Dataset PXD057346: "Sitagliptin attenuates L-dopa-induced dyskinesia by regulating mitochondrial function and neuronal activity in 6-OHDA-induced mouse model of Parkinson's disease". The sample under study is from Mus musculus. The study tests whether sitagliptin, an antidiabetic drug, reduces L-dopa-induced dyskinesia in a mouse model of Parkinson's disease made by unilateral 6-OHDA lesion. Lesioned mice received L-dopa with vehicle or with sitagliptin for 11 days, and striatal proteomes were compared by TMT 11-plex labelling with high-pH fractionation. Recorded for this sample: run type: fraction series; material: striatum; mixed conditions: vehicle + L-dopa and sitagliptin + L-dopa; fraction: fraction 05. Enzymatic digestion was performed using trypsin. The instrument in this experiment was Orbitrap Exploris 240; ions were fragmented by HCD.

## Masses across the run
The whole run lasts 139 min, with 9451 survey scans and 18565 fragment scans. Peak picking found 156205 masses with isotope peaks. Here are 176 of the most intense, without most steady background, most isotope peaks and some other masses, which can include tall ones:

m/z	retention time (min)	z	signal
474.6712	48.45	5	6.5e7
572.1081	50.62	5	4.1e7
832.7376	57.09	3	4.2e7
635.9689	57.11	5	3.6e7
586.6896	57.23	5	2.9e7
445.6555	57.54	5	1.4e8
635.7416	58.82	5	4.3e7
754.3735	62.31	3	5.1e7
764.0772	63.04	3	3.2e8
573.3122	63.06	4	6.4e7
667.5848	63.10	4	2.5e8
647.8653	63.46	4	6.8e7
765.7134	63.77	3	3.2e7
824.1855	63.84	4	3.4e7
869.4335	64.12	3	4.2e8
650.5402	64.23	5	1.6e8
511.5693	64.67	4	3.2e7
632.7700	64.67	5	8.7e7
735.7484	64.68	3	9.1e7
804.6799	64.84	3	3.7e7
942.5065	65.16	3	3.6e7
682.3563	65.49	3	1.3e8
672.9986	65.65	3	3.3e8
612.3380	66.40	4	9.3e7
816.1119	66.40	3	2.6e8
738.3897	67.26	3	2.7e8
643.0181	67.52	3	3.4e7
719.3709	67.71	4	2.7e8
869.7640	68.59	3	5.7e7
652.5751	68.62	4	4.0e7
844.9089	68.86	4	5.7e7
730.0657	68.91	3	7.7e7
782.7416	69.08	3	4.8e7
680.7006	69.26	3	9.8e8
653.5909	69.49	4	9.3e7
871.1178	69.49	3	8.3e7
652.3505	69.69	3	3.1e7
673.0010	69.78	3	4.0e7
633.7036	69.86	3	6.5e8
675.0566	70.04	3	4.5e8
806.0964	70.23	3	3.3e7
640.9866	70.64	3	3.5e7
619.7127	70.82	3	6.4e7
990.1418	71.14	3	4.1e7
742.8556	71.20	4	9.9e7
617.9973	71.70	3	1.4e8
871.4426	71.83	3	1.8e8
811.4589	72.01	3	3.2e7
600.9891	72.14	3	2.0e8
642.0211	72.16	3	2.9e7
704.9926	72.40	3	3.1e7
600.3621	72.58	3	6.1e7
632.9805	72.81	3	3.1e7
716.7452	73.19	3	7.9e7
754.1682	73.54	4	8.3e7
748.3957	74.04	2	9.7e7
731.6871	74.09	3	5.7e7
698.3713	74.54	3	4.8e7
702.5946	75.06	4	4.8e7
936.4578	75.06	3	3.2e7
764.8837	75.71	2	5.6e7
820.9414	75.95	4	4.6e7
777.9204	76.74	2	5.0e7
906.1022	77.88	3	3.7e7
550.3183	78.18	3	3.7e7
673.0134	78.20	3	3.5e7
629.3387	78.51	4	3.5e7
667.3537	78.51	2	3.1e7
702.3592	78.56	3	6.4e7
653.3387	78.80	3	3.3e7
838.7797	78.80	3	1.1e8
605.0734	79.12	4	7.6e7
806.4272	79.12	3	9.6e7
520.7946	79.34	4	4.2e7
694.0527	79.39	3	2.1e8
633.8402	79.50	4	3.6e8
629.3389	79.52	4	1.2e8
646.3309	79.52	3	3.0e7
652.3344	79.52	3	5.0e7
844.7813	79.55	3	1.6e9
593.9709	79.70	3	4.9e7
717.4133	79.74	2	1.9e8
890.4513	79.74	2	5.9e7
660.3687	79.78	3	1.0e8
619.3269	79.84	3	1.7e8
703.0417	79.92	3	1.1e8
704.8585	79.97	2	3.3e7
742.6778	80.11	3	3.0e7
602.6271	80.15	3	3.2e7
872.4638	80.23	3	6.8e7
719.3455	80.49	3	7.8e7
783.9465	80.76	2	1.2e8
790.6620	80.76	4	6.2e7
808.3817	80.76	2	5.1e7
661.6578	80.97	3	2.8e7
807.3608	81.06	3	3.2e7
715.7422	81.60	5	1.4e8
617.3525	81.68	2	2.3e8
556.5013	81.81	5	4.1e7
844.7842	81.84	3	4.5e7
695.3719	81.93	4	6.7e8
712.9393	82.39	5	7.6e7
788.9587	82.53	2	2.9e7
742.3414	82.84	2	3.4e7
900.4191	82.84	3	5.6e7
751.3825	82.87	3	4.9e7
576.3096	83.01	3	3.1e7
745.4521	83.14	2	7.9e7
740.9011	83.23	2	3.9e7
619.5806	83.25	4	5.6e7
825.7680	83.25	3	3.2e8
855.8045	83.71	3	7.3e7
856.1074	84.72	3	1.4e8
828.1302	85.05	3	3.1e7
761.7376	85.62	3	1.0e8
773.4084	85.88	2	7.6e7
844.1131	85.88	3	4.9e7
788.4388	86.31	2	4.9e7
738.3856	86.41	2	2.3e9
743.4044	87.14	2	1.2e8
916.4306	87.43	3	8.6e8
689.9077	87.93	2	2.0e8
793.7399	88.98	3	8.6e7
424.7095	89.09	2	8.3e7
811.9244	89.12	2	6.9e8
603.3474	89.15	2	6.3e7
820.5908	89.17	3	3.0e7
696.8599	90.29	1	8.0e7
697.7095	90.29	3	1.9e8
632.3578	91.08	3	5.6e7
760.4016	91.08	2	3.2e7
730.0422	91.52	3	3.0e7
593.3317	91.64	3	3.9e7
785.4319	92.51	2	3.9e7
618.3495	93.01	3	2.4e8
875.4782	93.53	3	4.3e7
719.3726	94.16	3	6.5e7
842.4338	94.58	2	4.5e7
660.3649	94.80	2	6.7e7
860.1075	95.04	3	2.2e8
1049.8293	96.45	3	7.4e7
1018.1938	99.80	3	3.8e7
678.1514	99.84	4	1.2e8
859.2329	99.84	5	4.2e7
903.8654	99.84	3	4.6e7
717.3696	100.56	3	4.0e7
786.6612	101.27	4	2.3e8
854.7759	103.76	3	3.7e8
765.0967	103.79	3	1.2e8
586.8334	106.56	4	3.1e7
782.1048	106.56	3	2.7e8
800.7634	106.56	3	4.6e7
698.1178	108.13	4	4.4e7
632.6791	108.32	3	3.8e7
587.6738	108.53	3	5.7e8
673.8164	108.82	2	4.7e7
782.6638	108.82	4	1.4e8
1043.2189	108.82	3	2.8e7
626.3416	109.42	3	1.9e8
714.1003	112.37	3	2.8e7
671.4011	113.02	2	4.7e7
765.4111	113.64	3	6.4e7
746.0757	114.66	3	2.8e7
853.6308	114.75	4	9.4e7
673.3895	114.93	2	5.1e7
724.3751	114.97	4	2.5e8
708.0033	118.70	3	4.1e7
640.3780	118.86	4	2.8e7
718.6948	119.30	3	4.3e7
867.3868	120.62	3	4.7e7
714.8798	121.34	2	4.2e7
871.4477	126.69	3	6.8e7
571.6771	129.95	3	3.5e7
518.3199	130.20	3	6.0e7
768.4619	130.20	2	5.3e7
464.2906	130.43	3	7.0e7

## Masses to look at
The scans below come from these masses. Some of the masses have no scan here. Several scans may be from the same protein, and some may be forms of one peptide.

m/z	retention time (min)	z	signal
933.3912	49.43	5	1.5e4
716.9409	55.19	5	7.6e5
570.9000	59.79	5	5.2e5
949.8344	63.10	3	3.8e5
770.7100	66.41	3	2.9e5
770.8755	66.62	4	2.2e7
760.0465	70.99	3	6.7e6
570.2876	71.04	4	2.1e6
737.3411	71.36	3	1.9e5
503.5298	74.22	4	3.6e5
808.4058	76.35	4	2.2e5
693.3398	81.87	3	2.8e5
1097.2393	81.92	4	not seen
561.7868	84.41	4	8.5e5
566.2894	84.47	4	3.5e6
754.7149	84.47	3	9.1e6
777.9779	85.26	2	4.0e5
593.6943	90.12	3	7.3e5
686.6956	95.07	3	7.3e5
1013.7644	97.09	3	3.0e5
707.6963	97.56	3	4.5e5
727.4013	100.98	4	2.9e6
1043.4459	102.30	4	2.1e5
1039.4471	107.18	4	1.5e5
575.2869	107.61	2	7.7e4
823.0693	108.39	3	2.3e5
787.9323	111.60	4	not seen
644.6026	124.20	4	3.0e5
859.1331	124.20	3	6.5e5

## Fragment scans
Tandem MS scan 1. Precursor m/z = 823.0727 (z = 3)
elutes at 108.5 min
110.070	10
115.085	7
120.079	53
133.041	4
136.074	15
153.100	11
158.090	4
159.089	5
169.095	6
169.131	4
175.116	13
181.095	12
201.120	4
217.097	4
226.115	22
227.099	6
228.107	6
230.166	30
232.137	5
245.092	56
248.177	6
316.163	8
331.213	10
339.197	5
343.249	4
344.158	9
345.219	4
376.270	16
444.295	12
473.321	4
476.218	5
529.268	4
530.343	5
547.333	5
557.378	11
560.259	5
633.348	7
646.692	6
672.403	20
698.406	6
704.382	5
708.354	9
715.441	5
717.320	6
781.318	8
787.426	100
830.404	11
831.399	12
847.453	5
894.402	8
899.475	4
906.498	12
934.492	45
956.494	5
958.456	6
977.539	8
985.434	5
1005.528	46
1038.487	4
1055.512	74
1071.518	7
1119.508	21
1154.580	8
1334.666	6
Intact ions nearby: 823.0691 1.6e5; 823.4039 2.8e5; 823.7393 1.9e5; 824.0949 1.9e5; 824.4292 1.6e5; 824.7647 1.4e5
Marked peaks: {"175.116": "y1 +R", "232.137": "y2 +G", "345.219": "y3 +L", "781.318": "y6 +C[Carbamidomethyl]EM[Oxidation]", "894.402": "y7 +L", "1119.508": "y9 +PQ", "560.259": "y9++", "331.213": "b1 +[TMT6plex]-T", "444.295": "b2 +L", "557.378": "b3 +L", "672.403": "b4 +D", "787.426": "b5 +D", "934.492": "b6 +F", "1005.528": "b7 +A", "158.090": "y1-NH3", "717.320": "y6-CH4SO", "830.404": "y7-CH4SO", "958.456": "y8-CH4SO", "1055.512": "y9-CH4SO", "1154.580": "y10-CH4SO", "906.498": "a6", "977.539": "a7", "169.095": "int. AP", "217.097": "int. PM[Oxidation]-CO", "226.115": "int. PQ", "245.092": "int. PM[Oxidation]", "316.163": "int. FAP", "339.197": "int. PQL", "344.158": "int. PM[Oxidation]V", "120.079": "F immonium", "133.041": "C(cam) immonium", "230.166": "cleaved tag"}
Candidates:
1. [TMT6plex]-TLLDDFAPM[Oxidation]VPQLC[Carbamidomethyl]EM[Oxidation]LGR	0.90
From: Importin-13 (Ipo13, Q8K0C1)

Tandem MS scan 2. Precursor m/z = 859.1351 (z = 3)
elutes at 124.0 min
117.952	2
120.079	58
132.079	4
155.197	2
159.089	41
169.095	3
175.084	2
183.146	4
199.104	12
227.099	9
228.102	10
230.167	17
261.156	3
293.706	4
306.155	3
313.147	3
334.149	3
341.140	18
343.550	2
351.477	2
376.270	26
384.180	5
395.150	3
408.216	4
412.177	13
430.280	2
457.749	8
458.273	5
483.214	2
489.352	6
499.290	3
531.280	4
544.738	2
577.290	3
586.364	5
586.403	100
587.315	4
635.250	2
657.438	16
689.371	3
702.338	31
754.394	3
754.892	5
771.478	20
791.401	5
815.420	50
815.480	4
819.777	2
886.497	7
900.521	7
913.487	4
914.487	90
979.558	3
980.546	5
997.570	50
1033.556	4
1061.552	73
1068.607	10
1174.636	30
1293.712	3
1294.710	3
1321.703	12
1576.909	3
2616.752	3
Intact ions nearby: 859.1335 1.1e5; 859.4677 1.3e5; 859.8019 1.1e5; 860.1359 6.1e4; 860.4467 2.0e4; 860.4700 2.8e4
Marked peaks: {"376.270": "y1 +K[TMT6plex]", "489.352": "y2 +L", "586.403": "y3 +P", "293.706": "y3++", "657.438": "y4 +A", "771.478": "y5 +N", "900.521": "y6 +E", "997.570": "y7 +P", "499.290": "y7++", "1068.607": "y8 +A", "458.273": "b1 +[TMT6plex]-K[Succinyl]", "587.315": "b2 +E", "702.338": "b3 +D", "815.420": "b4 +L", "408.216": "b4++", "914.487": "b5 +V", "457.749": "b5++", "1061.552": "b6 +F", "531.280": "b6++", "1174.636": "b7 +I", "1321.703": "b8 +F", "754.394": "b9++ +W", "979.558": "y7-H2O", "980.546": "y7-NH3", "430.280": "a1", "886.497": "a5", "1033.556": "a6", "1293.712": "a8", "169.095": "int. AP", "199.104": "int. PE-CO", "227.099": "int. PE", "261.156": "int. FI", "306.155": "int. FW-CO", "334.149": "int. FW", "341.140": "int. PEN", "412.177": "int. APEN", "120.079": "F immonium", "159.089": "W immonium", "230.167": "cleaved tag", "754.892": "b9++ 13C", "1294.710": "a8 13C"}
Candidates:
1. [TMT6plex]-K[Succinyl]EDLVFIFWAPENAPLK[TMT6plex]	0.90
From: Cofilin-1 (Cfl1, P18760)

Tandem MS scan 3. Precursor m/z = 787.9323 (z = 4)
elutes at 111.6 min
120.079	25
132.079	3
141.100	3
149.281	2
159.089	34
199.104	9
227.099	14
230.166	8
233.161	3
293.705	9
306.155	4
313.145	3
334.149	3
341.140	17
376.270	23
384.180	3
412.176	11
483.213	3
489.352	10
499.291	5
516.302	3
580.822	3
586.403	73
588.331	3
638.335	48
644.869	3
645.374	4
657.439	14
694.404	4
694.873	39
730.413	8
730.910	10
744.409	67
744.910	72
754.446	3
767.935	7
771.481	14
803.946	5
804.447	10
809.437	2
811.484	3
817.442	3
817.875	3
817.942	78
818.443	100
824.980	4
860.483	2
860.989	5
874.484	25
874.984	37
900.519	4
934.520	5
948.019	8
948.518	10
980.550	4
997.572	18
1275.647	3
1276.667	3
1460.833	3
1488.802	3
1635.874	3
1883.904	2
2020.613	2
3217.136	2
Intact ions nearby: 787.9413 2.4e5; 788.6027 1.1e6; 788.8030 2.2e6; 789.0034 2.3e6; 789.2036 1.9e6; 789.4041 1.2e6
Relative to scan 2, this peptide measures about 573.32 Da heavier. Shared peaks include that scan's y2, y3, y3++, y4, y5, y6, y7 and y7++. Moved by the same mass, divided by the ion's charge: that scan's b4++ to 694.873 (b7++ here), b5++ to 744.409 (b8++ here), b6++ to 817.942 (b9++ here).
Marked peaks: {"376.270": "y1 +K[TMT6plex]", "489.352": "y2 +L", "586.403": "y3 +P", "293.705": "y3++", "657.439": "y4 +A", "771.481": "y5 +N", "900.519": "y6 +E", "997.572": "y7 +P", "499.291": "y7++", "516.302": "b4++", "580.822": "b5++ +E", "638.335": "b6++ +D", "694.873": "b7++ +L", "744.409": "b8++ +V", "817.942": "b9++ +F", "874.484": "b10++ +I", "948.019": "b11++ +F", "980.550": "y7-NH3", "809.437": "b9-NH3++", "199.104": "int. PE-CO", "227.099": "int. PE", "306.155": "int. FW-CO", "334.149": "int. FW", "341.140": "int. PEN", "412.176": "int. APEN", "120.079": "F immonium", "159.089": "W immonium", "230.166": "cleaved tag", "744.910": "b8++ 13C", "818.443": "b9++ 13C", "874.984": "b10++ 13C", "948.518": "b11++ 13C"}
Candidates:
1. [TMT6plex]-ESK[Succinyl]K[TMT6plex]EDLVFIFWAPENAPLK[TMT6plex]	0.70
From: Cofilin-1 (Cfl1, P18760), if the peptide is right

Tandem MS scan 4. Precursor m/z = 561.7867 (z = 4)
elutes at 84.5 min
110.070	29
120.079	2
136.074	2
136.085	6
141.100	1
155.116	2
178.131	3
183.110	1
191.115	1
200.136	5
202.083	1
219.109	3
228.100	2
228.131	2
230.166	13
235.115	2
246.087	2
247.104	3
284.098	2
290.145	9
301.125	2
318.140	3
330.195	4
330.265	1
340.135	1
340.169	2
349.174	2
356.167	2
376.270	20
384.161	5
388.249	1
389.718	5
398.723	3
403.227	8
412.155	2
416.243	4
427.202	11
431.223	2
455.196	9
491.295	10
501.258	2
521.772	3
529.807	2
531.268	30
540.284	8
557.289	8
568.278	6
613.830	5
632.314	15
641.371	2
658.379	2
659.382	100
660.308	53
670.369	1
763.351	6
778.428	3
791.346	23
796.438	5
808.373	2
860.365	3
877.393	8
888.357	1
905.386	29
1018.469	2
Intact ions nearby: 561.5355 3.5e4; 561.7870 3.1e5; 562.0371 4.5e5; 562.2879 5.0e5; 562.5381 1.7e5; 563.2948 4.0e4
Marked peaks: {"376.270": "y1 +K[TMT6plex]", "491.295": "y2 +D", "659.382": "y4 +PA", "330.195": "y4++", "796.438": "y5 +H", "398.723": "y5++", "521.772": "y7++ +T[Dehydrated]Y", "557.289": "y8++ +A", "613.830": "y9++ +L", "670.369": "y10++ +I", "416.243": "b1 +[TMT6plex]-W", "531.268": "b2 +D", "660.308": "b3 +E", "791.346": "b4 +M", "905.386": "b5 +N", "1018.469": "b6 +I", "641.371": "y4-H2O", "778.428": "y5-H2O", "389.718": "y5-H2O++", "888.357": "b5-NH3", "388.249": "a1", "632.314": "a3", "763.351": "a4", "877.393": "a5", "200.136": "int. NI-CO", "219.109": "int. T[Dehydrated]Y-CO", "228.131": "int. NI", "235.115": "int. HP", "246.087": "int. MN", "247.104": "int. T[Dehydrated]Y", "301.125": "int. YH", "318.140": "int. AT[Dehydrated]Y", "384.161": "int. T[Dehydrated]YH", "431.223": "int. LAT[Dehydrated]Y", "455.196": "int. AT[Dehydrated]YH", "110.070": "H immonium", "136.074": "Y immonium", "230.166": "cleaved tag"}
Candidates:
1. [TMT6plex]-WDEMNILAT[Dehydrated]YHPADK[TMT6plex]	0.85
From: Protein phosphatase inhibitor 2 (Ppp1r2, Q9DCL8)

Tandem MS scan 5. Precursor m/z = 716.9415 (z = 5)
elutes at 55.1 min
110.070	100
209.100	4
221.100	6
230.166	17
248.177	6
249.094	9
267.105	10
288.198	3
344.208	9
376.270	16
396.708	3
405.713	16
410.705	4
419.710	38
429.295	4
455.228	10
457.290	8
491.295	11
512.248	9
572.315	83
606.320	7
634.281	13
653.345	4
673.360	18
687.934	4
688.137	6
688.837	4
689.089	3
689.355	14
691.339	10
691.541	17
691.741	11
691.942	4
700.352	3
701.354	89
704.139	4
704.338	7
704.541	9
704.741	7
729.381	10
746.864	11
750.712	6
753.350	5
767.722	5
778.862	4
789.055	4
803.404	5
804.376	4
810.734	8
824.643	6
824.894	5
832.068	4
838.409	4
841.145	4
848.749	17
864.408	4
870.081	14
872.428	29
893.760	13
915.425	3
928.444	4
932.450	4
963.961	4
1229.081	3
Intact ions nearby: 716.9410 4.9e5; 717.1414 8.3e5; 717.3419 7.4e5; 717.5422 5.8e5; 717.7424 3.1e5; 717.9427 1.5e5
Marked peaks: {"376.270": "y1 +K[TMT6plex]", "491.295": "y2 +D", "606.320": "y3 +D", "753.350": "y4 +M[Oxidation]", "778.862": "y9++", "344.208": "b1 +[TMT6plex]-N", "457.290": "b2 +I", "572.315": "b3 +D", "701.354": "b4 +E", "838.409": "b5 +H", "419.710": "b5++", "455.228": "b6++ +A", "512.248": "b7++ +N", "634.281": "b9++ +ED", "689.355": "y4-CH4SO", "804.376": "y5-CH4SO", "746.864": "y9-CH4SO++", "410.705": "b5-H2O++", "429.295": "a2", "673.360": "a4", "704.139": "precursor-CH4SO^5", "209.100": "int. HA", "249.094": "int. EH-H2O", "267.105": "int. EH", "110.070": "H immonium", "230.166": "cleaved tag", "704.338": "precursor-CH4SO^5 13C", "704.541": "precursor-CH4SO^5 13C2", "704.741": "precursor-CH4SO^5 13C3"}
Candidates:
1. [TMT6plex]-NIDEHANEDVERM[Oxidation]LLGNK[TMT6plex]C[Carbamidomethyl]DM[Oxidation]DDK[TMT6plex]	0.98
From: Ras-related protein Rab-10 (Rab10, P61027)

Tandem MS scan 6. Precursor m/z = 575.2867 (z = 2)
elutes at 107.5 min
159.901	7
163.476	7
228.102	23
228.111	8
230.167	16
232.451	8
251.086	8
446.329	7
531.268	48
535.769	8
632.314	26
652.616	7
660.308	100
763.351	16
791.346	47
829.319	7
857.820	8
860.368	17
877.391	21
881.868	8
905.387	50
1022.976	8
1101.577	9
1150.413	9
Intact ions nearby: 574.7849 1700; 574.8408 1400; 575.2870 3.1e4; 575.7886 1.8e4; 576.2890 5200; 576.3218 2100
Against scan 4, this peptide measures about 1094.56 Da lighter. Recurring here: scan 4's b2, b3, b4 and b5.
Marked peaks: {"531.268": "b2 +[TMT6plex]-WD", "660.308": "b3 +E", "791.346": "b4 +M", "905.387": "b5 +N", "632.314": "a3"}
Candidates:
1. [TMT6plex]-WDEMNIL	0.70
From: Protein phosphatase inhibitor 2 (Ppp1r2, Q9DCL8) (or a close relative), if the peptide is right

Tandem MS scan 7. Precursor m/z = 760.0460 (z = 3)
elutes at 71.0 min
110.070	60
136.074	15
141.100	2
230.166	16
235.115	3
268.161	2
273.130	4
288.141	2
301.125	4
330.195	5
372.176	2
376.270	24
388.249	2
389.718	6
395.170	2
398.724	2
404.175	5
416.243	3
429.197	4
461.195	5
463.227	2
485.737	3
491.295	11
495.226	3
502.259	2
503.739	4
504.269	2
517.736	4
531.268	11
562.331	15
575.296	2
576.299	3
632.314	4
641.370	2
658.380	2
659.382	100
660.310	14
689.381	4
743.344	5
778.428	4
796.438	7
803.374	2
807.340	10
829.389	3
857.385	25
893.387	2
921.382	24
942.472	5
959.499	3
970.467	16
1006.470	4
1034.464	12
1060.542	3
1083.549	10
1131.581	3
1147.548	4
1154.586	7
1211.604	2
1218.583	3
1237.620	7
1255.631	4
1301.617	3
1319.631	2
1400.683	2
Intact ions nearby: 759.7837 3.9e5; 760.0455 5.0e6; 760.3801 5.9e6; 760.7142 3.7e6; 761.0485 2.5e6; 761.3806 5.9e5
Relative to scan 4, the neutral mass is about 34.00 Da heavier. Shared peaks include scan 4's b2, b3, y1, y2, y4, y4++, y5 and y5++.
Marked peaks: {"376.270": "y1 +K[TMT6plex]", "491.295": "y2 +D", "562.331": "y3 +A", "659.382": "y4 +P", "330.195": "y4++", "796.438": "y5 +H", "398.724": "y5++", "959.499": "y6 +Y", "1060.542": "y7 +T", "1131.581": "y8 +A", "416.243": "b1 +[TMT6plex]-W", "531.268": "b2 +D", "660.310": "b3 +E", "807.340": "b4 +M[Oxidation]", "921.382": "b5 +N", "1034.464": "b6 +I", "1147.548": "b7 +L", "1218.583": "b8 +A", "1319.631": "b9 +T", "641.370": "y4-H2O", "778.428": "y5-H2O", "389.718": "y5-H2O++", "942.472": "y6-NH3", "743.344": "b4-CH4SO", "857.385": "b5-CH4SO", "970.467": "b6-CH4SO", "1083.549": "b7-CH4SO", "1154.586": "b8-CH4SO", "1255.631": "b9-CH4SO", "1301.617": "b9-H2O", "388.249": "a1", "632.314": "a3", "893.387": "a5", "1006.470": "a6", "235.115": "int. HP", "273.130": "int. YH-CO", "301.125": "int. YH", "110.070": "H immonium", "136.074": "Y immonium", "230.166": "cleaved tag"}
Candidates:
1. [TMT6plex]-WDEM[Oxidation]NILATYHPADK[TMT6plex]	0.99
From: Protein phosphatase inhibitor 2 (Ppp1r2, Q9DCL8)

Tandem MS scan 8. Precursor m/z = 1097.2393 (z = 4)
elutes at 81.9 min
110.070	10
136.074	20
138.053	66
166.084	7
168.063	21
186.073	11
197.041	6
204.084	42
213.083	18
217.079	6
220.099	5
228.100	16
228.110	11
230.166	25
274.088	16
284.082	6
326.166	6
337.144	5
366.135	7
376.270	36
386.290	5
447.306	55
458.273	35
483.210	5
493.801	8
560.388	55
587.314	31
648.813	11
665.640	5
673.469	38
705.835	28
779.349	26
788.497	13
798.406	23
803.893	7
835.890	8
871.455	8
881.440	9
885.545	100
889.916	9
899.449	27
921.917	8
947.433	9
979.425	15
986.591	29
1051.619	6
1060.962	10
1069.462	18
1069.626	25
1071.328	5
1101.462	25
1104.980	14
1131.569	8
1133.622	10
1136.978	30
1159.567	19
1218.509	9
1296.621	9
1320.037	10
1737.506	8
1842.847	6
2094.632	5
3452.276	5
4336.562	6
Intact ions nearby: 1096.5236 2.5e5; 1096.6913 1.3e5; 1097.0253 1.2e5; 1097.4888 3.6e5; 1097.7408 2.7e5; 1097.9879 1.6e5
Marked peaks: {"376.270": "y1 +K[TMT6plex]", "447.306": "y2 +A", "560.388": "y3 +L", "673.469": "y4 +I", "788.497": "y5 +D", "885.545": "y6 +P", "986.591": "y7 +T", "493.801": "y7++", "1133.622": "y8 +M[Oxidation]", "458.273": "b2 +[TMT6plex]-ID", "587.314": "b3 +E", "798.406": "b5 +PN", "899.449": "b6 +T", "1159.567": "b8 +PY", "1296.621": "b9 +H", "648.813": "b9++", "705.835": "b10++ +N", "779.349": "b11++ +M[Oxidation]", "835.890": "b12++ +I", "921.917": "b14++ +GD", "979.425": "b15++ +D", "1101.462": "b17++ +ED", "1136.978": "b18++ +A", "1218.509": "b19++ +Y", "1069.626": "y8-CH4SO", "881.440": "b6-H2O", "871.455": "a6", "1131.569": "a8", "213.083": "int. PD", "217.079": "int. SE", "326.166": "int. PDI", "110.070": "H immonium", "136.074": "Y immonium", "230.166": "cleaved tag"}
Candidates:
1. [TMT6plex]-IDEPNTPYHNM[Oxidation]IGDDEDAYSDSEGNEVM[Oxidation]TPDILAK[TMT6plex]	0.99
From: Protein phosphatase inhibitor 2 (Ppp1r2, Q9DCL8)

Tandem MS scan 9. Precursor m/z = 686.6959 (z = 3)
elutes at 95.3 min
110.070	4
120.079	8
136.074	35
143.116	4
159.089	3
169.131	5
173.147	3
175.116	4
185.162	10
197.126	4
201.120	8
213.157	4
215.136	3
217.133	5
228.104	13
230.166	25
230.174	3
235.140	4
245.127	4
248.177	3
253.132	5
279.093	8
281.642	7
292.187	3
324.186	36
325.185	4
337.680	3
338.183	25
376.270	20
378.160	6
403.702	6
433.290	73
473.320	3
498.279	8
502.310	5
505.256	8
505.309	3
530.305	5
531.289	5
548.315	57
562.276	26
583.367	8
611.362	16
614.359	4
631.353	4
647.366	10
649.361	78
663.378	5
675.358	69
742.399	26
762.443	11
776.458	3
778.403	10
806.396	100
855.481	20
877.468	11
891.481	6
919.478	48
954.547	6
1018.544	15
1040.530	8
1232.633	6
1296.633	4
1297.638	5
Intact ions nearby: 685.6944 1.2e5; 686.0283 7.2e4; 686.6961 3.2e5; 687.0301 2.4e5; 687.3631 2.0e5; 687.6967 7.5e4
Marked peaks: {"376.270": "y1 +K[TMT6plex]", "433.290": "y2 +G", "548.315": "y3 +N[Deamidated]", "649.361": "y4 +T", "325.185": "y4++", "762.443": "y5 +I", "877.468": "y6 +D", "1040.530": "y7 +Y", "505.256": "b3 +[TMT6plex]-GAM[Oxidation]", "562.276": "b4 +G", "675.358": "b5 +I", "806.396": "b6 +M", "919.478": "b7 +L", "1018.544": "b8 +V", "1296.633": "b10 +YD", "530.305": "y3-H2O", "531.289": "y3-NH3", "631.353": "y4-H2O", "498.279": "b4-CH4SO", "611.362": "b5-CH4SO", "742.399": "b6-CH4SO", "855.481": "b7-CH4SO", "954.547": "b8-CH4SO", "1232.633": "b10-CH4SO", "647.366": "a5", "778.403": "a6", "891.481": "a7", "185.162": "int. LV-CO", "197.126": "int. IT-H2O", "213.157": "int. LV", "215.136": "int. IT", "217.133": "int. IM-CO", "245.127": "int. IM", "279.093": "int. YD", "378.160": "int. VYD", "136.074": "Y immonium", "230.166": "cleaved tag", "1297.638": "b10 13C"}
Candidates:
1. [TMT6plex]-GAM[Oxidation]GIMLVYDITN[Deamidated]GK[TMT6plex]	0.99
From: Ras-related protein Rab-10 (Rab10, P61027)

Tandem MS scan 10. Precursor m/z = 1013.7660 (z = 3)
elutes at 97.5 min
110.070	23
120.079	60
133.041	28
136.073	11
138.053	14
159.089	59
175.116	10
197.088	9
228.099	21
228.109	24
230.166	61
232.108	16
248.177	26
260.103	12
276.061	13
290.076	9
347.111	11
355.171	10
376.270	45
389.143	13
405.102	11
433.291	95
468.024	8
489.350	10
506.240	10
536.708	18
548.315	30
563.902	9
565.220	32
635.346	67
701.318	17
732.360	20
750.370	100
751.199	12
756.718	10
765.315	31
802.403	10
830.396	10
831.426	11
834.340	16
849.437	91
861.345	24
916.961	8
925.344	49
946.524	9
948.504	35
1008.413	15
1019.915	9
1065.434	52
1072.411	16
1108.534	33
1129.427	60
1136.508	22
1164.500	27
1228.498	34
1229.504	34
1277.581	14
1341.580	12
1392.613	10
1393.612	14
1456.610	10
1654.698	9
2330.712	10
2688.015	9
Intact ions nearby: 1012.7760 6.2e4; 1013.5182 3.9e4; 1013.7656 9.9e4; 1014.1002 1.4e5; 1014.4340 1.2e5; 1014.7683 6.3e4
Marked peaks: {"376.270": "y1 +K[TMT6plex]", "433.291": "y2 +G", "548.315": "y3 +D", "635.346": "y4 +S", "750.370": "y5 +D", "849.437": "y6 +V", "948.504": "y7 +V", "1108.534": "y8 +C[Carbamidomethyl]", "506.240": "b2 +[TMT6plex]-M[Oxidation]E", "765.315": "b5 +SGD", "925.344": "b6 +C[Carbamidomethyl]", "1072.411": "b7 +F", "1129.427": "b8 +G", "1228.498": "b9 +V", "1341.580": "b10 +L", "1456.610": "b11 +D", "732.360": "y5-H2O", "831.426": "y6-H2O", "1277.581": "y9-NH3", "701.318": "b5-CH4SO", "861.345": "b6-CH4SO", "1008.413": "b7-CH4SO", "1065.434": "b8-CH4SO", "1164.500": "b9-CH4SO", "1392.613": "b11-CH4SO", "232.108": "int. C[Carbamidomethyl]V-CO", "260.103": "int. C[Carbamidomethyl]V", "276.061": "int. DC[Carbamidomethyl]", "290.076": "int. C[Carbamidomethyl]E", "347.111": "int. WC[Carbamidomethyl]", "389.143": "int. LDC[Carbamidomethyl]", "405.102": "int. DC[Carbamidomethyl]E", "120.079": "F immonium", "133.041": "C(cam) immonium", "159.089": "W immonium", "230.166": "cleaved tag", "1229.504": "b9 13C", "1393.612": "b11-CH4SO 13C"}
Candidates:
1. [TMT6plex]-M[Oxidation]ESGDC[Carbamidomethyl]FGVLDC[Carbamidomethyl]EWC[Carbamidomethyl]VVDSDGK[TMT6plex]	0.99
From: VWFA and cache domain-containing protein 1 (Cachd1, Q6PDJ1)

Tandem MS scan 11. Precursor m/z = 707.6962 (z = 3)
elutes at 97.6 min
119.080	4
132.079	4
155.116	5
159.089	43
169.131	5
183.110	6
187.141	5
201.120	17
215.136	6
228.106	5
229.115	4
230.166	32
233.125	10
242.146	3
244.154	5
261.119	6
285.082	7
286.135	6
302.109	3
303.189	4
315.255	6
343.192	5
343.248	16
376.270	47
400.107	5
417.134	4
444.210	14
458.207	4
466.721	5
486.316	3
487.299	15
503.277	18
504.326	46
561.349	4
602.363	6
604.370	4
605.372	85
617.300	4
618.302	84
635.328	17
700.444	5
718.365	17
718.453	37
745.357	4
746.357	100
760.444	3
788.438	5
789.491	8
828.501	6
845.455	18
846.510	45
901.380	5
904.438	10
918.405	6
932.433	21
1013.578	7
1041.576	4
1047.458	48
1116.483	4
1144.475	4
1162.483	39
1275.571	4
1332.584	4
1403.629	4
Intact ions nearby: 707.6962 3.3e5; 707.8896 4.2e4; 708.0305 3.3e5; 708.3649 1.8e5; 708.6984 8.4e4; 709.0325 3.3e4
Marked peaks: {"376.270": "y1 +K[TMT6plex]", "504.326": "y2 +Q", "605.372": "y3 +T", "303.189": "y3++", "718.453": "y4 +L", "789.491": "y5 +A", "846.510": "y6 +G", "343.248": "b1 +[TMT6plex]-I", "503.277": "b2 +C[Carbamidomethyl]", "618.302": "b3 +D", "746.357": "b4 +Q", "932.433": "b5 +W", "1047.458": "b6 +D", "1162.483": "b7 +N[Deamidated]", "1275.571": "b8 +L", "1332.584": "b9 +G", "1403.629": "b10 +A", "486.316": "y2-H2O", "487.299": "y2-NH3", "244.154": "y2-NH3++", "700.444": "y4-H2O", "828.501": "y6-H2O", "1144.475": "b7-H2O", "315.255": "a1", "718.365": "a4", "904.438": "a5", "187.141": "int. LT-CO", "201.120": "int. N[Deamidated]L-CO", "215.136": "int. LT", "229.115": "int. N[Deamidated]L", "242.146": "int. LGA", "286.135": "int. N[Deamidated]LG", "302.109": "int. WD", "343.192": "int. LTQ", "417.134": "int. WDN[Deamidated]", "159.089": "W immonium", "230.166": "cleaved tag"}
Candidates:
1. [TMT6plex]-IC[Carbamidomethyl]DQWDN[Deamidated]LGALTQK[TMT6plex]	0.99
From: Alpha-actinin-1 (Actn1, Q7TPR4)

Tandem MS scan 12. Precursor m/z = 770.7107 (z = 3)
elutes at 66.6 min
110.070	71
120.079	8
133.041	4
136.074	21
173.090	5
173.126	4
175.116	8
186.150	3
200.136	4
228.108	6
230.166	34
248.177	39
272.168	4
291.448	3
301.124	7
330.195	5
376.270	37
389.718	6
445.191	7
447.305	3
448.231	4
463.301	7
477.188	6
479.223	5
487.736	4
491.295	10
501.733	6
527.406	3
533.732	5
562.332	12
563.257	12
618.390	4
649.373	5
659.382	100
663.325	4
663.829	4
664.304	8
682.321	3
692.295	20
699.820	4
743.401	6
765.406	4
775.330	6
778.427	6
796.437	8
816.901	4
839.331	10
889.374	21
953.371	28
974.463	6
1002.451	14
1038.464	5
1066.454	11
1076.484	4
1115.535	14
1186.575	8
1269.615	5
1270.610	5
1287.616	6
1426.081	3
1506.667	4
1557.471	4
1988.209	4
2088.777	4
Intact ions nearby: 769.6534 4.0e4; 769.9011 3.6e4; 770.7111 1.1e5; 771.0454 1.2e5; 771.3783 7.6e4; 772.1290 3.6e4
Compared with scan 7, the neutral mass is about 31.99 Da heavier. Recurring here: scan 7's y1, y2, y3, y4, y4++ and y5. Shifted by that mass: that scan's b1 to 448.231, b2 to 563.257, b3 to 692.295, b4 to 839.331, b5 to 953.371.
Marked peaks: {"376.270": "y1 +K[TMT6plex]", "491.295": "y2 +D", "562.332": "y3 +A", "659.382": "y4 +P", "330.195": "y4++", "796.437": "y5 +H", "448.231": "b1 +[TMT6plex]-W[Dioxidation]", "563.257": "b2 +D", "692.295": "b3 +E", "839.331": "b4 +M[Oxidation]", "953.371": "b5 +N", "1066.454": "b6 +I", "778.427": "y5-H2O", "389.718": "y5-H2O++", "775.330": "b4-CH4SO", "889.374": "b5-CH4SO", "1002.451": "b6-CH4SO", "1115.535": "b7-CH4SO", "1186.575": "b8-CH4SO", "1287.616": "b9-CH4SO", "664.304": "a3", "1038.464": "a6", "173.090": "int. AT", "301.124": "int. YH", "110.070": "H immonium", "136.074": "Y immonium", "230.166": "cleaved tag"}
Candidates:
1. [TMT6plex]-W[Dioxidation]DEM[Oxidation]NILATYHPADK[TMT6plex]	0.90
From: Protein phosphatase inhibitor 2 (Ppp1r2, Q9DCL8)

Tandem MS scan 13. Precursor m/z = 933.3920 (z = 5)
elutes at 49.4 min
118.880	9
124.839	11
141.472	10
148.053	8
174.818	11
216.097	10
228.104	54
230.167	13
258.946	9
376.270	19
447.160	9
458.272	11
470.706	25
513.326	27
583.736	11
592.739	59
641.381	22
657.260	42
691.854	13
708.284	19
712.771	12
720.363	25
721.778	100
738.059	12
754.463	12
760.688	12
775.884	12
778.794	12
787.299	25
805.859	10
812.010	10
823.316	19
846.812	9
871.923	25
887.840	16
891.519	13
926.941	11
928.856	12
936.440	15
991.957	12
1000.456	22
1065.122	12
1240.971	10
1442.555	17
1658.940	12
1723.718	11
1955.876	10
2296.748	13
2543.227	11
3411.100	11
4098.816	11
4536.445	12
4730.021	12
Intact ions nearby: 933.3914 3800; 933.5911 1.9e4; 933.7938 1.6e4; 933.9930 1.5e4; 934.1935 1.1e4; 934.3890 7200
Marked peaks: {"376.270": "y1 +K[TMT6plex]", "513.326": "y2 +H", "641.381": "y3 +Q", "754.463": "y4 +L", "891.519": "y5 +H", "691.854": "y10++", "720.363": "y11++ +G", "1000.456": "y16++", "458.272": "b2 +[TMT6plex]-DL", "470.706": "b6++", "592.739": "b8++ +ED", "657.260": "b9++ +E", "1442.555": "b10 +E", "721.778": "b10++", "787.299": "b11++ +M", "775.884": "y12-NH3++", "926.941": "y15-H2O++", "991.957": "y16-NH3++", "583.736": "b8-H2O++", "712.771": "b10-H2O++", "928.856": "b14-H2O++", "230.167": "cleaved tag"}
Candidates:
1. [TMT6plex]-DLHDDDEDEEMAETADGDSMNVEESSQGSTTSDHLQHK[TMT6plex]	0.90
From: Protein phosphatase inhibitor 2 (Ppp1r2, Q9DCL8)

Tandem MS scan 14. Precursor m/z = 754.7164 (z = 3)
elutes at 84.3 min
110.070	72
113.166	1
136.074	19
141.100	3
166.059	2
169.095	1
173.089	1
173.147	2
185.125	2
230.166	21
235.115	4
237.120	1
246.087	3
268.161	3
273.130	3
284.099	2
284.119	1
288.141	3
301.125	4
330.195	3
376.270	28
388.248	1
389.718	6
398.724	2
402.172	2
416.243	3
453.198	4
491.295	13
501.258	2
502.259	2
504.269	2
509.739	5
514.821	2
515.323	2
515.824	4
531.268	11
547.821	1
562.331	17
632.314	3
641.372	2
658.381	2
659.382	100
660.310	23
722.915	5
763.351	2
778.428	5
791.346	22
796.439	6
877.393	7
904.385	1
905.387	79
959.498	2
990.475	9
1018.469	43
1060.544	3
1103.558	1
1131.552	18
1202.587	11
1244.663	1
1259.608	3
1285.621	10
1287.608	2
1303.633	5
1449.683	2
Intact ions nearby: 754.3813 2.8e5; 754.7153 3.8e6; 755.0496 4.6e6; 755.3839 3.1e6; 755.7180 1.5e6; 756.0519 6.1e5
Compared with scan 7, the neutral mass is about 15.99 Da lighter. Shared peaks include scan 7's y2, y3, y4, y4++, y5, y5++, y6 and y7. Shifted by that mass: scan 7's b4 to 791.346, b5 to 905.387, b6 to 1018.469, b7 to 1131.552, b8 to 1202.587.
Marked peaks: {"376.270": "y1 +K[TMT6plex]", "491.295": "y2 +D", "562.331": "y3 +A", "659.382": "y4 +P", "330.195": "y4++", "796.439": "y5 +H", "398.724": "y5++", "959.498": "y6 +Y", "1060.544": "y7 +T", "1244.663": "y9 +LA", "416.243": "b1 +[TMT6plex]-W", "531.268": "b2 +D", "660.310": "b3 +E", "791.346": "b4 +M", "905.387": "b5 +N", "1018.469": "b6 +I", "1131.552": "b7 +L", "1202.587": "b8 +A", "1303.633": "b9 +T", "641.372": "y4-H2O", "778.428": "y5-H2O", "389.718": "y5-H2O++", "1285.621": "b9-H2O", "388.248": "a1", "632.314": "a3", "763.351": "a4", "877.393": "a5", "990.475": "a6", "1103.558": "a7", "141.100": "int. PA-CO", "169.095": "int. PA", "173.089": "int. AT", "185.125": "int. LA", "235.115": "int. HP", "246.087": "int. MN", "273.130": "int. YH-CO", "284.119": "int. PAD", "301.125": "int. YH", "402.172": "int. TYH", "110.070": "H immonium", "136.074": "Y immonium", "230.166": "cleaved tag"}
Candidates:
1. [TMT6plex]-WDEMNILATYHPADK[TMT6plex]	0.99
From: Protein phosphatase inhibitor 2 (Ppp1r2, Q9DCL8)

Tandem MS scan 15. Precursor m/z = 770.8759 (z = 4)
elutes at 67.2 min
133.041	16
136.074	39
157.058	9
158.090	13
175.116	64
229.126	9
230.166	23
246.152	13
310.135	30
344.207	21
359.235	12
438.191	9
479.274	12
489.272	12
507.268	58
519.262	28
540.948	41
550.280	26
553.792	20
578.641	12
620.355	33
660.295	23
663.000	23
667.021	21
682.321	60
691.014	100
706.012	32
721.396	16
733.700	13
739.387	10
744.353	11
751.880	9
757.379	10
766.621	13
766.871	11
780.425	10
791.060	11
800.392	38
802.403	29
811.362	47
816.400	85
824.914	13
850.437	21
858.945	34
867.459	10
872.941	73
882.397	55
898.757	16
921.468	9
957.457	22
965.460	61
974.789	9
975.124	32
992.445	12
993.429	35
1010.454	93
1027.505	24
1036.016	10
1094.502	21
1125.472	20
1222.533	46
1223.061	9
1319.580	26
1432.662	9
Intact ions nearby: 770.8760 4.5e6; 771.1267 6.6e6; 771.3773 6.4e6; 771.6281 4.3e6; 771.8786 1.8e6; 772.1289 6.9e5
Marked peaks: {"175.116": "y1 +R", "246.152": "y2 +A", "359.235": "y3 +I", "519.262": "y4 +C[Carbamidomethyl]", "682.321": "y5 +Y", "811.362": "y6 +E", "882.397": "y7 +A", "1010.454": "y8 +Q", "1125.472": "y9 +D", "1222.533": "y10 +P", "1319.580": "y11 +P", "660.295": "y11++", "1432.662": "y12 +L", "663.000": "y16+++", "706.012": "y17+++ +E", "744.353": "y18+++ +D", "344.207": "b1 +[TMT6plex]-N", "507.268": "b2 +Y", "620.355": "b3 +I", "721.396": "b4 +T", "850.437": "b5 +E", "965.460": "b6 +D", "1094.502": "b7 +E", "824.914": "b11++", "550.280": "b11+++", "1036.016": "b15++", "691.014": "b15+++", "733.700": "b16+++ +Q", "757.379": "b17+++ +A", "800.392": "b18+++ +E", "158.090": "y1-NH3", "229.126": "y2-NH3", "992.445": "y8-H2O", "993.429": "y8-NH3", "751.880": "b10-NH3++", "816.400": "b11-NH3++", "872.941": "b12-NH3++", "921.468": "b13-NH3++", "1027.505": "b15-NH3++", "479.274": "a2", "766.621": "precursor-NH3++++", "310.135": "int. PPD", "438.191": "int. PPDQ", "133.041": "C(cam) immonium", "136.074": "Y immonium", "230.166": "cleaved tag", "766.871": "precursor-NH3++++ 13C"}
Candidates:
1. [TMT6plex]-NYITEDELRRELPPDQAEYC[Carbamidomethyl]IAR	0.99
From: Alpha-actinin-1 (Actn1, Q7TPR4)

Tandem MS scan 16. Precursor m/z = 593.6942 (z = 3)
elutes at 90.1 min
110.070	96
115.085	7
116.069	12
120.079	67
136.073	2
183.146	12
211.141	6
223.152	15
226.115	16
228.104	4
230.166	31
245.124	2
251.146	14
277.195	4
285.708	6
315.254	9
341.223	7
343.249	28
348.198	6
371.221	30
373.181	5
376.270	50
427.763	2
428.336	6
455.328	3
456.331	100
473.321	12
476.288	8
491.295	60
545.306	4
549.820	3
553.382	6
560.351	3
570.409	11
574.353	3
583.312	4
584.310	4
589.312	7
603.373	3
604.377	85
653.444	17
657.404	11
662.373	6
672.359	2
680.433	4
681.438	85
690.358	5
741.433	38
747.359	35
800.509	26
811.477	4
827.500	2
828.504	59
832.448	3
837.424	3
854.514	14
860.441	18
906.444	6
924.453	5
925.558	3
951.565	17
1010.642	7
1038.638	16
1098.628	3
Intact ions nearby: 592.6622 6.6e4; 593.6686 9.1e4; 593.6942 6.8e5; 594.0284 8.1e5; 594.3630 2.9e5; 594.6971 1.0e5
Marked peaks: {"376.270": "y1 +K[TMT6plex]", "491.295": "y2 +D", "604.377": "y3 +L", "741.433": "y4 +H", "371.221": "y4++", "854.514": "y5 +L", "427.763": "y5++", "951.565": "y6 +P", "476.288": "y6++", "1098.628": "y7 +F", "549.820": "y7++", "662.373": "y9++ +PQ", "343.249": "b1 +[TMT6plex]-L", "456.331": "b2 +L", "553.382": "b3 +P", "681.438": "b4 +Q", "828.504": "b5 +F", "925.558": "b6 +P", "1038.638": "b7 +L", "811.477": "b5-NH3", "315.254": "a1", "428.336": "a2", "653.444": "a4", "800.509": "a5", "1010.642": "a7", "183.146": "int. LP-CO", "211.141": "int. LP", "223.152": "int. LH-CO", "226.115": "int. PQ", "245.124": "int. FP", "251.146": "int. LH", "348.198": "int. PLH", "373.181": "int. PQF", "583.312": "int. PQFPL", "110.070": "H immonium", "120.079": "F immonium", "230.166": "cleaved tag"}
Candidates:
1. [TMT6plex]-LLPQFPLHLDK[TMT6plex]	0.99
From: Carnosine N-methyltransferase (Carnmt1, Q80UY1)

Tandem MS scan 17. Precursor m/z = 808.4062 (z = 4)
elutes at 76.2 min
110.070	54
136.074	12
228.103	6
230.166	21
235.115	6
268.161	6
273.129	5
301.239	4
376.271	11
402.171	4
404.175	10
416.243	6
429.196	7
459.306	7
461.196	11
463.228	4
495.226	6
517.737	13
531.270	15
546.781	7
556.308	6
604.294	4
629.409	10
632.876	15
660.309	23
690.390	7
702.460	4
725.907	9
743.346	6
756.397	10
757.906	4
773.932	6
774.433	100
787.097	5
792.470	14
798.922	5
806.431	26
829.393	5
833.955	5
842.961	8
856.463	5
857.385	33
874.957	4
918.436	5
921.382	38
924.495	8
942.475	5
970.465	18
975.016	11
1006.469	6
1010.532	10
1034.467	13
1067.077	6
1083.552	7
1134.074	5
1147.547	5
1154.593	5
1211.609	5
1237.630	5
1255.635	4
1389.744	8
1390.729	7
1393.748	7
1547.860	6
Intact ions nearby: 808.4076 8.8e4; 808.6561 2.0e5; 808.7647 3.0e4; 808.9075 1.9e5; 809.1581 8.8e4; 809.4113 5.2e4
Relative to scan 7, this peptide measures about 952.48 Da heavier. Recurring here: scan 7's b1, b2, b3, b5, b6, b7 and y1. Shifted by that mass, divided by the ion's charge: scan 7's y4++ to 806.431 (y10++ here), y5++ to 874.957 (y11++ here).
Marked peaks: {"376.271": "y1 +K[TMT6plex]", "856.463": "y5", "757.906": "y9++", "806.431": "y10++ +P", "874.957": "y11++ +H", "416.243": "b1 +[TMT6plex]-W", "531.270": "b2 +D", "660.309": "b3 +E", "921.382": "b5 +M[Oxidation]N", "1034.467": "b6 +I", "1147.547": "b7 +L", "459.306": "y2-CH4SO", "629.409": "y4-CH4SO", "792.470": "y5-CH4SO", "725.907": "y9-CH4SO++", "1547.860": "y10-CH4SO", "774.433": "y10-CH4SO++", "842.961": "y11-CH4SO++", "743.346": "b4-CH4SO", "857.385": "b5-CH4SO", "970.465": "b6-CH4SO", "1083.552": "b7-CH4SO", "1154.593": "b8-CH4SO", "1255.635": "b9-CH4SO", "1006.469": "a6", "402.171": "int. TYH", "756.397": "int. PADK[TMT6plex]D", "110.070": "H immonium", "136.074": "Y immonium", "230.166": "cleaved tag"}
Candidates:
1. [TMT6plex]-WDEM[Oxidation]NILATYHPADK[TMT6plex]DYGLM[Oxidation]K[TMT6plex]	0.99
From: Protein phosphatase inhibitor 2 (Ppp1r2, Q9DCL8)

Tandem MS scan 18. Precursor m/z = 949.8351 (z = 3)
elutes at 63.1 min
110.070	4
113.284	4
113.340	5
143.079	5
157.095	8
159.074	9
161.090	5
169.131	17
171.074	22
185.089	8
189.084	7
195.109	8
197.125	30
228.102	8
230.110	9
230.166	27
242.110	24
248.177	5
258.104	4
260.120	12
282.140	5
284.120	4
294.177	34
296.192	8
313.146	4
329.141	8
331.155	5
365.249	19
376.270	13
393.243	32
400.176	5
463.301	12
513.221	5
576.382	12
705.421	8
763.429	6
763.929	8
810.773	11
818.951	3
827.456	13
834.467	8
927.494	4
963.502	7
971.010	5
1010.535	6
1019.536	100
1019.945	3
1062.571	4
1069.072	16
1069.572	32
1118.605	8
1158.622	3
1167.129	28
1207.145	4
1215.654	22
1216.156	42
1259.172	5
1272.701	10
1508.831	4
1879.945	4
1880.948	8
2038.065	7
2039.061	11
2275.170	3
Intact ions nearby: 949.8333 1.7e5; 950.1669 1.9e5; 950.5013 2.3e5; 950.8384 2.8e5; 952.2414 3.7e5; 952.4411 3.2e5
Marked peaks: {"376.270": "y1 +K[TMT6plex]", "463.301": "y2 +S", "576.382": "y3 +L", "705.421": "y4 +E", "834.467": "y5 +E", "963.502": "y6 +E", "1062.571": "y7 +V", "1272.701": "y9 +PI", "763.429": "y11++ +PR", "827.456": "y12++ +Q", "927.494": "y14++ +AE", "971.010": "y15++ +S", "2038.065": "y16 +P", "1019.536": "y16++", "1069.072": "y17++ +V", "1118.605": "y18++ +V", "1167.129": "y19++ +P", "1215.654": "y20++ +P", "1259.172": "y21++ +S", "189.084": "b2 +TS", "260.120": "b3 +A", "331.155": "b4 +A", "1508.831": "y11-NH3", "818.951": "y12-NH3++", "1010.535": "y16-H2O++", "1158.622": "y19-NH3++", "1207.145": "y20-NH3++", "171.074": "b2-H2O", "242.110": "b3-H2O", "313.146": "b4-H2O", "400.176": "b5-H2O", "161.090": "a2", "143.079": "int. AA", "157.095": "int. SP-CO", "159.074": "int. SA", "169.131": "int. PV-CO", "185.089": "int. SP", "195.109": "int. PP", "197.125": "int. PV", "230.110": "int. SAA", "258.104": "int. EQ", "282.140": "int. SPP", "294.177": "int. PPV", "296.192": "int. PVV", "329.141": "int. AEQ", "393.243": "int. PPVV", "513.221": "int. PSAEQ", "230.166": "cleaved tag", "763.929": "y11++ 13C", "1069.572": "y17++ 13C", "1216.156": "y20++ 13C", "2039.061": "y16 13C"}
Candidates:
1. TSAASPPVVPSAEQPRPIVEEELSK[TMT6plex]	0.99
From: Protein phosphatase inhibitor 2 (Ppp1r2, Q9DCL8)

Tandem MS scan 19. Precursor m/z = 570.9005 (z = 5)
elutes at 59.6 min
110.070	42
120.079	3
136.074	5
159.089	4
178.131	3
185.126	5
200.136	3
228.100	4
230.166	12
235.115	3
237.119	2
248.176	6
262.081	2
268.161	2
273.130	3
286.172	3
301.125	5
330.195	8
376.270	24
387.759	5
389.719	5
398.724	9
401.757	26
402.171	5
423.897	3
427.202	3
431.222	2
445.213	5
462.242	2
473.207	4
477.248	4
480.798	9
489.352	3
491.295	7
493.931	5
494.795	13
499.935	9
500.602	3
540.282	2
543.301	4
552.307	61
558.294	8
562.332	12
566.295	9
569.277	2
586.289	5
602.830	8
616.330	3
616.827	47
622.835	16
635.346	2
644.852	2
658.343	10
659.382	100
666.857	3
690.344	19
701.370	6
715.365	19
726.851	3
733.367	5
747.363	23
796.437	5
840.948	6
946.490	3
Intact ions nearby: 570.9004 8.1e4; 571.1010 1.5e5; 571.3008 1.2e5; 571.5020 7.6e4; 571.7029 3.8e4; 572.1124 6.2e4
Against scan 7, this peptide measures about 572.35 Da heavier. Shared peaks include scan 7's y1, y2, y3, y4, y4++, y5 and y5++.
Marked peaks: {"376.270": "y1 +K[TMT6plex]", "491.295": "y2 +D", "562.332": "y3 +A", "659.382": "y4 +P", "330.195": "y4++", "796.437": "y5 +H", "398.724": "y5++", "566.295": "y8++ +ATY", "622.835": "y9++ +L", "540.282": "y12+++ +M[Oxidation]NI", "401.757": "b3++ +[TMT6plex]-SQK[TMT6plex]", "494.795": "b4++ +W", "552.307": "b5++ +D", "616.827": "b6++ +E", "690.344": "b7++ +M[Oxidation]", "747.363": "b8++ +N", "946.490": "b12++", "389.719": "y5-H2O++", "543.301": "b5-H2O++", "185.126": "int. LA", "235.115": "int. HP", "262.081": "int. M[Oxidation]N", "268.161": "int. LAT-H2O", "273.130": "int. YH-CO", "286.172": "int. LAT", "301.125": "int. YH", "402.171": "int. TYH", "473.207": "int. ATYH", "110.070": "H immonium", "136.074": "Y immonium", "159.089": "W immonium", "230.166": "cleaved tag"}
Candidates:
1. [TMT6plex]-SQK[TMT6plex]WDEM[Oxidation]NILATYHPADK[TMT6plex]	0.99
From: Protein phosphatase inhibitor 2 (Ppp1r2, Q9DCL8)

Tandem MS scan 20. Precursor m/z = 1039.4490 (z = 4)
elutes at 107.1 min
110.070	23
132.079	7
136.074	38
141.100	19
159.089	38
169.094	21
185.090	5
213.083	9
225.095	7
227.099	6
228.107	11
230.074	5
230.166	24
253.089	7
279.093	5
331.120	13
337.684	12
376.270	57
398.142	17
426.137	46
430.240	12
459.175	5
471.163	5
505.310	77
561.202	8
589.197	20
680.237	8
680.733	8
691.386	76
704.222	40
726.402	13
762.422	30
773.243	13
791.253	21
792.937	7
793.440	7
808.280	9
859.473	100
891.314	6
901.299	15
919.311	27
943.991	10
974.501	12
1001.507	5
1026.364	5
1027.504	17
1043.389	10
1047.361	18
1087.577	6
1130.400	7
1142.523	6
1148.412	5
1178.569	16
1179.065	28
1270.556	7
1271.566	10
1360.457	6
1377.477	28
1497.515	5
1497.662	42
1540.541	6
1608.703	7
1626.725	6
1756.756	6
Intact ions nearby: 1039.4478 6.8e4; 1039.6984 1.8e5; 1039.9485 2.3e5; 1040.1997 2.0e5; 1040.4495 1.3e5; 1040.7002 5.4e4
Marked peaks: {"376.270": "y1 +K[TMT6plex]", "505.310": "y2 +E", "691.386": "y3 +W", "762.422": "y4 +A", "859.473": "y5 +P", "430.240": "y5++", "974.501": "y6 +D", "1087.577": "y7 +L", "792.937": "y11++", "1178.569": "y17++", "426.137": "b3 +[Acetyl]-MDH", "589.197": "b4 +Y", "704.222": "b5 +D", "791.253": "b6 +S", "919.311": "b7 +Q", "1047.361": "b8 +Q", "1148.412": "b9 +T", "1377.477": "b11 +ND", "1540.541": "b12 +Y", "337.684": "y3-NH3++", "773.243": "b6-H2O", "901.299": "b7-H2O", "1130.400": "b9-H2O", "1360.457": "b11-NH3", "680.237": "b11-H2O++", "680.733": "b11-NH3++", "891.314": "b14-H2O++", "398.142": "a3", "561.202": "a4", "141.100": "int. PA-CO", "169.094": "int. PA", "185.090": "int. DP-CO", "213.083": "int. DP", "225.095": "int. DH-CO", "227.099": "int. PE", "230.074": "int. ND", "253.089": "int. DH", "279.093": "int. YD", "331.120": "int. DSQ", "459.175": "int. DSQQ", "471.163": "int. PEED", "110.070": "H immonium", "136.074": "Y immonium", "159.089": "W immonium", "230.166": "cleaved tag", "793.440": "y11++ 13C", "1179.065": "y17++ 13C"}
Candidates:
1. [Acetyl]-MDHYDSQQTNDYMQPEEDWDRDLLLDPAWEK[TMT6plex]	0.99
From: Alpha-actinin-1 (Actn1, Q7TPR4)

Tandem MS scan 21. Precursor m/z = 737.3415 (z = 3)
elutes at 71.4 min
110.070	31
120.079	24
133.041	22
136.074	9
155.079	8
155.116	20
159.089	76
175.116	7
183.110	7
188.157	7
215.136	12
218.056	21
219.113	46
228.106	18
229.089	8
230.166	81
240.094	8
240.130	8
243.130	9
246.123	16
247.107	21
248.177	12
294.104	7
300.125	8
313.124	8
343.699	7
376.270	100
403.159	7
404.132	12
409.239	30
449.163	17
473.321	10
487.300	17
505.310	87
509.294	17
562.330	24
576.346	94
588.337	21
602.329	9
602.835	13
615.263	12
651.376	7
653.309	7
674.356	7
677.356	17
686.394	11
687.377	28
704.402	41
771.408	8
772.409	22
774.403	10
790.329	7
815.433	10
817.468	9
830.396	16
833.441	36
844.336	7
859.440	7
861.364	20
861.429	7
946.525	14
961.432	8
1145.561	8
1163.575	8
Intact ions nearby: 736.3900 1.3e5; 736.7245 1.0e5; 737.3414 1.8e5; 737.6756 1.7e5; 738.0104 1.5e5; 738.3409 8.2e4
Marked peaks: {"376.270": "y1 +K[TMT6plex]", "505.310": "y2 +E", "576.346": "y3 +A", "704.402": "y4 +Q", "833.441": "y5 +E", "946.525": "y6 +L", "1163.575": "y8 +GC[Carbamidomethyl]", "247.107": "b2 +M[Oxidation]V", "449.163": "b4 +SD", "790.329": "b7 +INN", "861.364": "b8 +A", "487.300": "y2-H2O", "686.394": "y4-H2O", "687.377": "y4-NH3", "343.699": "y4-H2O++", "815.433": "y5-H2O", "1145.561": "y8-H2O", "183.110": "b2-CH4SO", "844.336": "b8-NH3", "219.113": "a2", "215.136": "int. LE-CO", "218.056": "int. GC[Carbamidomethyl]", "229.089": "int. NN", "243.130": "int. LE", "300.125": "int. NNA", "403.159": "int. C[Carbamidomethyl]LE", "404.132": "int. WGC[Carbamidomethyl]", "133.041": "C(cam) immonium", "159.089": "W immonium", "230.166": "cleaved tag"}
Candidates:
1. M[Oxidation]VSDINNAWGC[Carbamidomethyl]LEQAEK[TMT6plex]	0.99
From: Alpha-actinin-1 (Actn1, Q7TPR4)

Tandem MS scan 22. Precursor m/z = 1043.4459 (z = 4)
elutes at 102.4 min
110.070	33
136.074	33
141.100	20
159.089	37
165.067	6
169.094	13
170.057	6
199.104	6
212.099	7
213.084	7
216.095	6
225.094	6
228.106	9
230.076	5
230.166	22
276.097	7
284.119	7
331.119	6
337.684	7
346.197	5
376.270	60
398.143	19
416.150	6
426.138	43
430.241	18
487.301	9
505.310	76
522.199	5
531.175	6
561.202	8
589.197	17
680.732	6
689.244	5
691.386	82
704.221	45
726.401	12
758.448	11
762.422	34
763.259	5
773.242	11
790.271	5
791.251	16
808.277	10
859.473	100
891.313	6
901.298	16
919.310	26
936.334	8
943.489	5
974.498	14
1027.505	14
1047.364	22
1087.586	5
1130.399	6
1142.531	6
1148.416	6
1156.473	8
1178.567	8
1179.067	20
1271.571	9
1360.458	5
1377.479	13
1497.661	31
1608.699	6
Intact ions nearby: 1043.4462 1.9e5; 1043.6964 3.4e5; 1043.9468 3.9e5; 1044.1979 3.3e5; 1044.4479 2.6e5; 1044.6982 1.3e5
Against scan 20, the neutral mass is about 15.99 Da heavier. Shared peaks include that scan's y2, y3, y4, y5, y5++, y6, y7 and y17++.
Marked peaks: {"376.270": "y1 +K[TMT6plex]", "505.310": "y2 +E", "691.386": "y3 +W", "346.197": "y3++", "762.422": "y4 +A", "859.473": "y5 +P", "430.241": "y5++", "974.498": "y6 +D", "1087.586": "y7 +L", "943.489": "y13++", "1178.567": "y17++", "426.138": "b3 +[Acetyl]-MDH", "589.197": "b4 +Y", "704.221": "b5 +D", "791.251": "b6 +S", "919.310": "b7 +Q", "1047.364": "b8 +Q", "1148.416": "b9 +T", "1377.479": "b11 +ND", "689.244": "b11++", "487.301": "y2-H2O", "337.684": "y3-NH3++", "773.242": "b6-H2O", "901.298": "b7-H2O", "1130.399": "b9-H2O", "1360.458": "b11-NH3", "680.732": "b11-NH3++", "398.143": "a3", "561.202": "a4", "763.259": "a6", "891.313": "a7", "141.100": "int. PA-CO", "169.094": "int. PA", "213.084": "int. DP", "216.095": "int. SQ", "276.097": "int. M[Oxidation]Q", "284.119": "int. DPA", "331.119": "int. DSQ", "416.150": "int. DHY", "531.175": "int. DHYD", "110.070": "H immonium", "136.074": "Y immonium", "159.089": "W immonium", "230.166": "cleaved tag", "1179.067": "y17++ 13C"}
Candidates:
1. [Acetyl]-MDHYDSQQTNDYM[Oxidation]QPEEDWDRDLLLDPAWEK[TMT6plex]	0.99
From: Alpha-actinin-1 (Actn1, Q7TPR4)

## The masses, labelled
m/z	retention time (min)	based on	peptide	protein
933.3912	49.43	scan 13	[TMT6plex]-DLHDDDEDEEMAETADGDSMNVEESSQGSTTSDHLQHK[TMT6plex]	Ppp1r2
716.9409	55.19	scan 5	[TMT6plex]-NIDEHANEDVERM[Oxidation]LLGNK[TMT6plex]C[Carbamidomethyl]DM[Oxidation]DDK[TMT6plex]	Rab10
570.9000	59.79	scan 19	[TMT6plex]-SQK[TMT6plex]WDEM[Oxidation]NILATYHPADK[TMT6plex]	Ppp1r2
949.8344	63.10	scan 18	TSAASPPVVPSAEQPRPIVEEELSK[TMT6plex]	Ppp1r2
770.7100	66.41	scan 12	[TMT6plex]-W[Dioxidation]DEM[Oxidation]NILATYHPADK[TMT6plex]	Ppp1r2
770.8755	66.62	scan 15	[TMT6plex]-NYITEDELRRELPPDQAEYC[Carbamidomethyl]IAR	Actn1
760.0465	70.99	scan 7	[TMT6plex]-WDEM[Oxidation]NILATYHPADK[TMT6plex]	Ppp1r2
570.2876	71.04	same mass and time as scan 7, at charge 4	[TMT6plex]-WDEM[Oxidation]NILATYHPADK[TMT6plex]	Ppp1r2
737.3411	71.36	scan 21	M[Oxidation]VSDINNAWGC[Carbamidomethyl]LEQAEK[TMT6plex]	Actn1
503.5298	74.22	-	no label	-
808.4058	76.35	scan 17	[TMT6plex]-WDEM[Oxidation]NILATYHPADK[TMT6plex]DYGLM[Oxidation]K[TMT6plex]	Ppp1r2
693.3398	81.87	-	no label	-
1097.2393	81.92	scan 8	[TMT6plex]-IDEPNTPYHNM[Oxidation]IGDDEDAYSDSEGNEVM[Oxidation]TPDILAK[TMT6plex]	Ppp1r2
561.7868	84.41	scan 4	[TMT6plex]-WDEMNILAT[Dehydrated]YHPADK[TMT6plex]	Ppp1r2
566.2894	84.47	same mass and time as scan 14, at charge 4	[TMT6plex]-WDEMNILATYHPADK[TMT6plex]	Ppp1r2
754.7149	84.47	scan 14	[TMT6plex]-WDEMNILATYHPADK[TMT6plex]	Ppp1r2
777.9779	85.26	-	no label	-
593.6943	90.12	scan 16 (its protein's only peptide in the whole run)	[TMT6plex]-LLPQFPLHLDK[TMT6plex]	Carnmt1 (rests on one peptide)
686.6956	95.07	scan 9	[TMT6plex]-GAM[Oxidation]GIMLVYDITN[Deamidated]GK[TMT6plex]	Rab10
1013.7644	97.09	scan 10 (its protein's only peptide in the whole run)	[TMT6plex]-M[Oxidation]ESGDC[Carbamidomethyl]FGVLDC[Carbamidomethyl]EWC[Carbamidomethyl]VVDSDGK[TMT6plex]	Cachd1 (rests on one peptide)
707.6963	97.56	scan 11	[TMT6plex]-IC[Carbamidomethyl]DQWDN[Deamidated]LGALTQK[TMT6plex]	Actn1
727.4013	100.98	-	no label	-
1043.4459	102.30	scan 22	[Acetyl]-MDHYDSQQTNDYM[Oxidation]QPEEDWDRDLLLDPAWEK[TMT6plex]	Actn1
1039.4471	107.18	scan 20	[Acetyl]-MDHYDSQQTNDYMQPEEDWDRDLLLDPAWEK[TMT6plex]	Actn1
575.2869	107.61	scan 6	[TMT6plex]-WDEMNIL (uncertain)	Ppp1r2 (or a close relative), if the peptide is right
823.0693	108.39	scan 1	[TMT6plex]-TLLDDFAPM[Oxidation]VPQLC[Carbamidomethyl]EM[Oxidation]LGR	Ipo13
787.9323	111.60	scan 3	[TMT6plex]-ESK[Succinyl]K[TMT6plex]EDLVFIFWAPENAPLK[TMT6plex] (uncertain)	Cfl1, if the peptide is right
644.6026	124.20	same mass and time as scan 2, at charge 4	[TMT6plex]-K[Succinyl]EDLVFIFWAPENAPLK[TMT6plex]	Cfl1
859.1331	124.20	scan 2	[TMT6plex]-K[Succinyl]EDLVFIFWAPENAPLK[TMT6plex]	Cfl1

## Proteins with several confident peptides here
- Scans 4, 7, 8, 12, 13, 14, 17, 18 and 19: 6 peptides of Protein phosphatase inhibitor 2 (Ppp1r2, Q9DCL8). These scans cover residues 19-43, 45-103 and 165-202 of its 206 residues. Scan 6 may belong here too.
- Scans 5 and 9: 2 peptides of Ras-related protein Rab-10 (Rab10, P61027). These scans cover residues 81-95 and 106-129 of its 200 residues.
- Scans 11, 15, 20, 21 and 22: 4 peptides of Alpha-actinin-1 (Actn1, Q7TPR4). These scans cover residues 1-31, 360-376, 479-492 and 841-863 of its 892 residues.